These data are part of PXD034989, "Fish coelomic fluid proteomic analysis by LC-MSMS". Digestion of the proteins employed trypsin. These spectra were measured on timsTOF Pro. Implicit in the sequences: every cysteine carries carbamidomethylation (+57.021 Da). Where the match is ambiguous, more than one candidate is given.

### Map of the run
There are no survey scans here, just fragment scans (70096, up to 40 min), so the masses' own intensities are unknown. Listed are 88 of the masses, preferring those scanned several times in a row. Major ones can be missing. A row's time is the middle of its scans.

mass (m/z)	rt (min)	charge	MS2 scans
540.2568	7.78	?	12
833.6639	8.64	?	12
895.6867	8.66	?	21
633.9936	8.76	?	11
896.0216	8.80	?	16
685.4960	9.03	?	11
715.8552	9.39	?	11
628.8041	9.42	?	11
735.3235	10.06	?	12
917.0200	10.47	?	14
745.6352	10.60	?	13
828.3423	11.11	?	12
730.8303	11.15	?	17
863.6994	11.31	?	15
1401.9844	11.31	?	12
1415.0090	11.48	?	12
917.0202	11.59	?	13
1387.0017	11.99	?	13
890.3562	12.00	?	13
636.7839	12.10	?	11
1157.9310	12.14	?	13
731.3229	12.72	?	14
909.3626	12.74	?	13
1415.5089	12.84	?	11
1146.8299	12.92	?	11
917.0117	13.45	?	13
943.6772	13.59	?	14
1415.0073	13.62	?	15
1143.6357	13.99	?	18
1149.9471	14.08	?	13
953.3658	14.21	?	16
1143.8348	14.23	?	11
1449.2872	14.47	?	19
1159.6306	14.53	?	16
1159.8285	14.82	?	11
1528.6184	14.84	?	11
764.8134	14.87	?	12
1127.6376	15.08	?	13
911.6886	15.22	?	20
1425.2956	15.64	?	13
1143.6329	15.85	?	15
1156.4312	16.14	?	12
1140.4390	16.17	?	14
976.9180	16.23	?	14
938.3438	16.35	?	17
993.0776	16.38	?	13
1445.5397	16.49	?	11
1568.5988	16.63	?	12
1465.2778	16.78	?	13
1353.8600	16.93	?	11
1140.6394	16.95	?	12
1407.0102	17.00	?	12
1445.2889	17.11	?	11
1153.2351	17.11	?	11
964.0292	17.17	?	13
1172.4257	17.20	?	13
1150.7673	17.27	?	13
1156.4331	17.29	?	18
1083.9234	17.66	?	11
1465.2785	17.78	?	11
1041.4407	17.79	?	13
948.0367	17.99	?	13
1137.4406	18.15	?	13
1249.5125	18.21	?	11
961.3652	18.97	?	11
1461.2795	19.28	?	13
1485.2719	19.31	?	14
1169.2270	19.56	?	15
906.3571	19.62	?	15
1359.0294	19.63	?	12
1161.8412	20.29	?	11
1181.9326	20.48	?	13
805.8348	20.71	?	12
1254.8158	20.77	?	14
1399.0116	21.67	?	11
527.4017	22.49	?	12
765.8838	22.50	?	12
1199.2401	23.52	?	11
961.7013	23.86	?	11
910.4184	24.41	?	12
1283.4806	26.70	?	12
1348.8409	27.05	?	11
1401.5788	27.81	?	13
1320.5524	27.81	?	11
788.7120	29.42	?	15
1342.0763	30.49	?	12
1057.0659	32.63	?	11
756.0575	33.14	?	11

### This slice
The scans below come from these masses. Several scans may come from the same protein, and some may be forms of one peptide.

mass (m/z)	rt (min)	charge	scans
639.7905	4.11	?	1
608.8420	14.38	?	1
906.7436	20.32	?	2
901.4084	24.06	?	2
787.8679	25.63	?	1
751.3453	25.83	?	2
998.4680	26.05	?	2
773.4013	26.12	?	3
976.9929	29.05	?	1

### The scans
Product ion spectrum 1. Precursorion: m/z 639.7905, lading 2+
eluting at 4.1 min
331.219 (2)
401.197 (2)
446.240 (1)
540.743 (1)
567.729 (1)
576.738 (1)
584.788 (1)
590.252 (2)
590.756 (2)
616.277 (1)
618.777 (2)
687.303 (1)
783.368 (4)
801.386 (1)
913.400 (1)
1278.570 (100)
Fragment matches: y2 331.22, y6^2 401.20, y3 446.24, y5-NH3 687.30, y6-H2O 783.37, y6 801.39, y7-NH3 913.40, prec 1278.57
Putative peptide: GYQEPEEDRR
Probability: 90%

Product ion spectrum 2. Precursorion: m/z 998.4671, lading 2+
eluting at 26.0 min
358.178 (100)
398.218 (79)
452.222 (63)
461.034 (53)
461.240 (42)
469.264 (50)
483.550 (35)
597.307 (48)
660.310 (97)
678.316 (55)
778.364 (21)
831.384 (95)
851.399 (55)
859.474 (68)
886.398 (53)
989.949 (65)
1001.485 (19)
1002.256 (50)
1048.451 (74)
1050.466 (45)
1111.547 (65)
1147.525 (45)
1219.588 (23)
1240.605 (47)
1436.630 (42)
Fragment matches: y3 398.22, y4-NH3 452.22, b4 461.24, y5 597.31, y11^2 660.31, b7 778.36, b8-H2O 831.38, prec-NH3^2 989.95, y8 1048.45, b10 1111.55, y9 1147.53
Putative peptide: DVVFTDTAVYQCQAHNK
Probability: 99%

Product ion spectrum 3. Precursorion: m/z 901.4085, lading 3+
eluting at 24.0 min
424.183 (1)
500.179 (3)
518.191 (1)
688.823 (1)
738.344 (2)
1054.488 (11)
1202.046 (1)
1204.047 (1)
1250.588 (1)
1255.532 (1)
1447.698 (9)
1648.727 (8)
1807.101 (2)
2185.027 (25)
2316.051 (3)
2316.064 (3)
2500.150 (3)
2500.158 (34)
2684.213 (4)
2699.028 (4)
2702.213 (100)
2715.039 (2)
Fragment matches: b5-H2O 500.18, b5 518.19, y9 1054.49, y22^2 1202.05, y23^2 1250.59, b12 1255.53, y13 1447.70, b16 1648.73, y20 2185.03, y21 2316.06, y23 2500.15, prec 2702.21
Putative peptide: SDPSMPSDLHSTPPQAPDNNPENVR
Probability: 90%

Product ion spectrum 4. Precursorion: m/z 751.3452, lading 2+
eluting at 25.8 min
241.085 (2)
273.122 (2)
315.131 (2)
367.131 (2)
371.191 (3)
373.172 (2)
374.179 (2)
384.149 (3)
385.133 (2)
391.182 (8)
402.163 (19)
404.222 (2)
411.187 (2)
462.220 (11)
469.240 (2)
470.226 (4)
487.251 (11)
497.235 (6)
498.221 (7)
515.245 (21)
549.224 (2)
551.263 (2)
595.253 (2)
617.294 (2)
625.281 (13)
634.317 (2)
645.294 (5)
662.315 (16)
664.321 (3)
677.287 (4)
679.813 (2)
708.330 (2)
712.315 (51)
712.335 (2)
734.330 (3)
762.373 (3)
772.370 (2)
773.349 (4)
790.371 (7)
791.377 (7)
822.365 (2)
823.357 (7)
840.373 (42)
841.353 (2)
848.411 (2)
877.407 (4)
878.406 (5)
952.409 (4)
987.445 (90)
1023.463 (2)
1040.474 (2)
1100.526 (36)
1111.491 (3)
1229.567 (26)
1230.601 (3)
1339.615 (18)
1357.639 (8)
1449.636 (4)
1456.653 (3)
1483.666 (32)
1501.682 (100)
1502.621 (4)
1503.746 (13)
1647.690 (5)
Fragment matches: b3 273.12, GQE internal 315.13, QEL internal 371.19, y3-H2O 373.17, b4-H2O 384.15, b4-NH3 385.13, y3 391.18, b4 402.16, y4 462.22, a5 487.25, b5-H2O 497.24, b5-NH3 498.22, b5 515.25, y5 625.28, a6 634.32, b6-NH3 645.29, b6 662.32, y6 712.32, a7 762.37, b7-H2O 772.37, b7-NH3 773.35, b7 790.37, b7 M+1 791.38, y7-H2O 822.37, y7-NH3 823.36, y7 840.37, b8 877.41, y8 987.45, b9 1040.47, y9 1100.53, b10 1111.49, y10 1229.57, y11-H2O 1339.62, y11 1357.64, prec 1501.68
Putative peptide: SGQELFQSYAEDK
Probability: 99%

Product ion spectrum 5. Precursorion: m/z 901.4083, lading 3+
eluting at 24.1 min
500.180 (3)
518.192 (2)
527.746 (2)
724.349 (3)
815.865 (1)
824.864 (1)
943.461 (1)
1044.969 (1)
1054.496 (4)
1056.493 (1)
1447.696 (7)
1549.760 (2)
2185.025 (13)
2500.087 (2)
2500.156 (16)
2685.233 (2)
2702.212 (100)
The same precursor as scan 3 and at about the same time. Recurring here: that scan's b5, y9, y13, y20 and y23.
Fragment matches: b5-H2O 500.18, b5 518.19, y9^2 527.75, y13^2 724.35, b16-H2O^2 815.87, b16^2 824.86, y17^2 943.46, y9 1054.50, y13 1447.70, y20 2185.03, y23 2500.16, prec 2702.21
Putative peptide: SDPSMPSDLHSTPPQAPDNNPENVR
Probability: 90%

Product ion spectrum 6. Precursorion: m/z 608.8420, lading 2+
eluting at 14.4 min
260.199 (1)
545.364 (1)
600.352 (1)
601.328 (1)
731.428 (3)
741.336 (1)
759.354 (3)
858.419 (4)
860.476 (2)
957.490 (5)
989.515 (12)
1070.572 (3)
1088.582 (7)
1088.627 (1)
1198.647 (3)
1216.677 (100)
Fragment matches: y2 260.20, y5 545.36, y7 731.43, b7-H2O 741.34, b7 759.35, b8 858.42, y8 860.48, b9 957.49, y9 989.52, b10 1070.57, y10 1088.58, prec 1216.68
Putative peptide: KVEEGESVVLK
Probability: 99%

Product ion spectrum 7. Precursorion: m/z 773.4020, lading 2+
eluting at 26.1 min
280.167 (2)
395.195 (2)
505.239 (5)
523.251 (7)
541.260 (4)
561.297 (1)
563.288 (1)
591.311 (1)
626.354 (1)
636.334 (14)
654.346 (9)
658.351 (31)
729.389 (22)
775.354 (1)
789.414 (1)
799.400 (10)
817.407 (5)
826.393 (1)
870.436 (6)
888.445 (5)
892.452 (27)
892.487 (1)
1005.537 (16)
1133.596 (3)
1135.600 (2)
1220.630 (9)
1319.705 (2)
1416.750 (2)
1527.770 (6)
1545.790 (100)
Fragment matches: b4-H2O 395.20, b5-H2O 523.25, b5 541.26, y5 561.30, a6 626.35, b6-H2O 636.33, b6 654.35, y6 658.35, y7 729.39, a7 789.41, b7-H2O 799.40, b7 817.41, b8-H2O 870.44, b8 888.45, y8 892.45, y9 1005.54, y10 1133.60, y11 1220.63, y12 1319.71, y13 1416.75, prec 1545.79
Putative peptide: EPVSQLYAPGETVR
Probability: 99%

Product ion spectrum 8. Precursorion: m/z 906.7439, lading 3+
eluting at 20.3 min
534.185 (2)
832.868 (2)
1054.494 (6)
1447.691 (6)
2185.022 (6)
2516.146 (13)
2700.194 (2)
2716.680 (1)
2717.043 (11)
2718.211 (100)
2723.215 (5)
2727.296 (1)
Relative to scan 3, the neutral mass is about 16.01 Da heavier. Shared peaks include that scan's y9, y13 and y20. Moved by the same mass: scan 3's b5 to 534.19, y23 to 2516.15.
Fragment matches: b5 534.19, b16^2 832.87, y9 1054.49, y13 1447.69, y20 2185.02, y23 2516.15, prec 2718.21
Putative peptide: SDPSM[Oxidation]PSDLHSTPPQAPDNNPENVR
Probability: 60%
Other possibilities: anything else (confidence 40%)

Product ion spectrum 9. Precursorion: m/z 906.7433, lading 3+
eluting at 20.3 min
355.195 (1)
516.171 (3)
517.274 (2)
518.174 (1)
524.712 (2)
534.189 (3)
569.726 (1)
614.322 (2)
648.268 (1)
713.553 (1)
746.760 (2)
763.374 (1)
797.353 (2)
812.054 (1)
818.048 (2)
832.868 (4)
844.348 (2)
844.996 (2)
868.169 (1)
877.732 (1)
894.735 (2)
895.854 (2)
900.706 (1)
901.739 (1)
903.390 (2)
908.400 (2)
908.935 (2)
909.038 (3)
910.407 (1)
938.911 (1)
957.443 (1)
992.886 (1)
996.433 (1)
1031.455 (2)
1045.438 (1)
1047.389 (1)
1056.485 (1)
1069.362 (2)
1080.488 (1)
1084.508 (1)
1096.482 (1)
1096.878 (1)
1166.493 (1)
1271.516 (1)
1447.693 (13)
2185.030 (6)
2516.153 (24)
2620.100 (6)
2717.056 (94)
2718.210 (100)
Compared with scan 3, the neutral mass is about 16.00 Da heavier. Recurring here: scan 3's y13 and y20. Shifted by that mass: that scan's b5 to 534.19, b12 to 1271.52, y23 to 2516.15.
Fragment matches: b5-H2O 516.17, y4 517.27, b5 534.19, y5 614.32, b15^2 797.35, b16^2 832.87, y24^3 877.73, b18^2 938.91, y8 957.44, y20-NH3^2 1084.51, b12 1271.52, y13 1447.69, y20 2185.03, y23 2516.15, prec 2718.21
Putative peptide: SDPSM[Oxidation]PSDLHSTPPQAPDNNPENVR
Probability: 90%

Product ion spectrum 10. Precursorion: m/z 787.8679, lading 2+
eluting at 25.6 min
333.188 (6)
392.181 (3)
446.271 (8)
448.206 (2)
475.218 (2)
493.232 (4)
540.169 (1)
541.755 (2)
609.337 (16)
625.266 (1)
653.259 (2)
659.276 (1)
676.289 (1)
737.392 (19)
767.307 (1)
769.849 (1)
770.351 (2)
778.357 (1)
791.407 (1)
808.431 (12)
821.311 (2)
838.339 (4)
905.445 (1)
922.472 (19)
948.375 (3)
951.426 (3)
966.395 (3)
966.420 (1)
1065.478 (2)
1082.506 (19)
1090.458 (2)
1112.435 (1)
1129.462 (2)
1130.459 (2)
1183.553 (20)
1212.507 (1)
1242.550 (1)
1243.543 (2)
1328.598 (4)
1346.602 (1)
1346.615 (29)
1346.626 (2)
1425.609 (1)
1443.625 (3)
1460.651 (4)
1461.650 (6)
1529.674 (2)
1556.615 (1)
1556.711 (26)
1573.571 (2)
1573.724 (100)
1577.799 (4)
Fragment matches: y3 333.19, b3 392.18, y4 446.27, b4-H2O 475.22, b4 493.23, y9^2 541.76, y5 609.34, a5 625.27, b5 653.26, y6 737.39, b6 767.31, y7-NH3 791.41, y7 808.43, b7-NH3 821.31, b7 838.34, y8-NH3 905.45, y8 922.47, b8 966.40, y9-NH3 1065.48, y9 1082.51, b9-NH3 1112.44, b9 1129.46, b9 M+1 1130.46, y10 1183.55, b10 1242.55, y11-H2O 1328.60, y11 1346.62, y12-H2O 1443.63, y12 1461.65
Putative peptide: IDYTCNAQYLSAR
Probability: 99%

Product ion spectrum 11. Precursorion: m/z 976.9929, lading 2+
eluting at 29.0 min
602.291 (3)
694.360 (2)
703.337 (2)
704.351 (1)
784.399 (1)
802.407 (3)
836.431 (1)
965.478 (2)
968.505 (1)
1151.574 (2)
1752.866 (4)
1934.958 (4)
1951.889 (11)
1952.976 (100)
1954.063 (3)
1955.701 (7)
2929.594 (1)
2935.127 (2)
Fragment matches: b5 602.29, y5 694.36, b6 703.34, b7-H2O 784.40, b7 802.41, y7 836.43, y8 965.48, y10 1151.57, y15 1752.87, prec 1952.98
Putative peptide: VTHTYTVSVEAAPYWTK
Probability: 90%

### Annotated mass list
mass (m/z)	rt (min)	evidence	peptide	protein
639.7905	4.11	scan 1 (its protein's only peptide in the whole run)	GYQEPEEDRR	AE binding protein 1b (A0A8K9XBA2) (rests on one peptide)
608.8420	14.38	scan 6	KVEEGESVVLK	l1cama
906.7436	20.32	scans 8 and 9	SDPSM[Oxidation]PSDLHSTPPQAPDNNPENVR	l1cama
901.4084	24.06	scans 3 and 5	SDPSMPSDLHSTPPQAPDNNPENVR	l1cama
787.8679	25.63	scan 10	IDYTCNAQYLSAR	l1cama
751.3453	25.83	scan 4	SGQELFQSYAEDK	l1cama
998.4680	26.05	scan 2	DVVFTDTAVYQCQAHNK	l1cama
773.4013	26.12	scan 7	EPVSQLYAPGETVR	l1cama
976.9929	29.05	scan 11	VTHTYTVSVEAAPYWTK	l1cama

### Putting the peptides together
- Scans 2, 3, 4, 5, 6, 7, 9, 10 and 11: 7 peptides of Neural cell adhesion molecule L1 (l1cama, A0A8K9X6J6, Oncorhynchus mykiss). These scans cover residues 168-178, 226-238, 343-373, 415-431, 577-589 and 716-740 of its 1279 residues. Scan 8 may belong here too.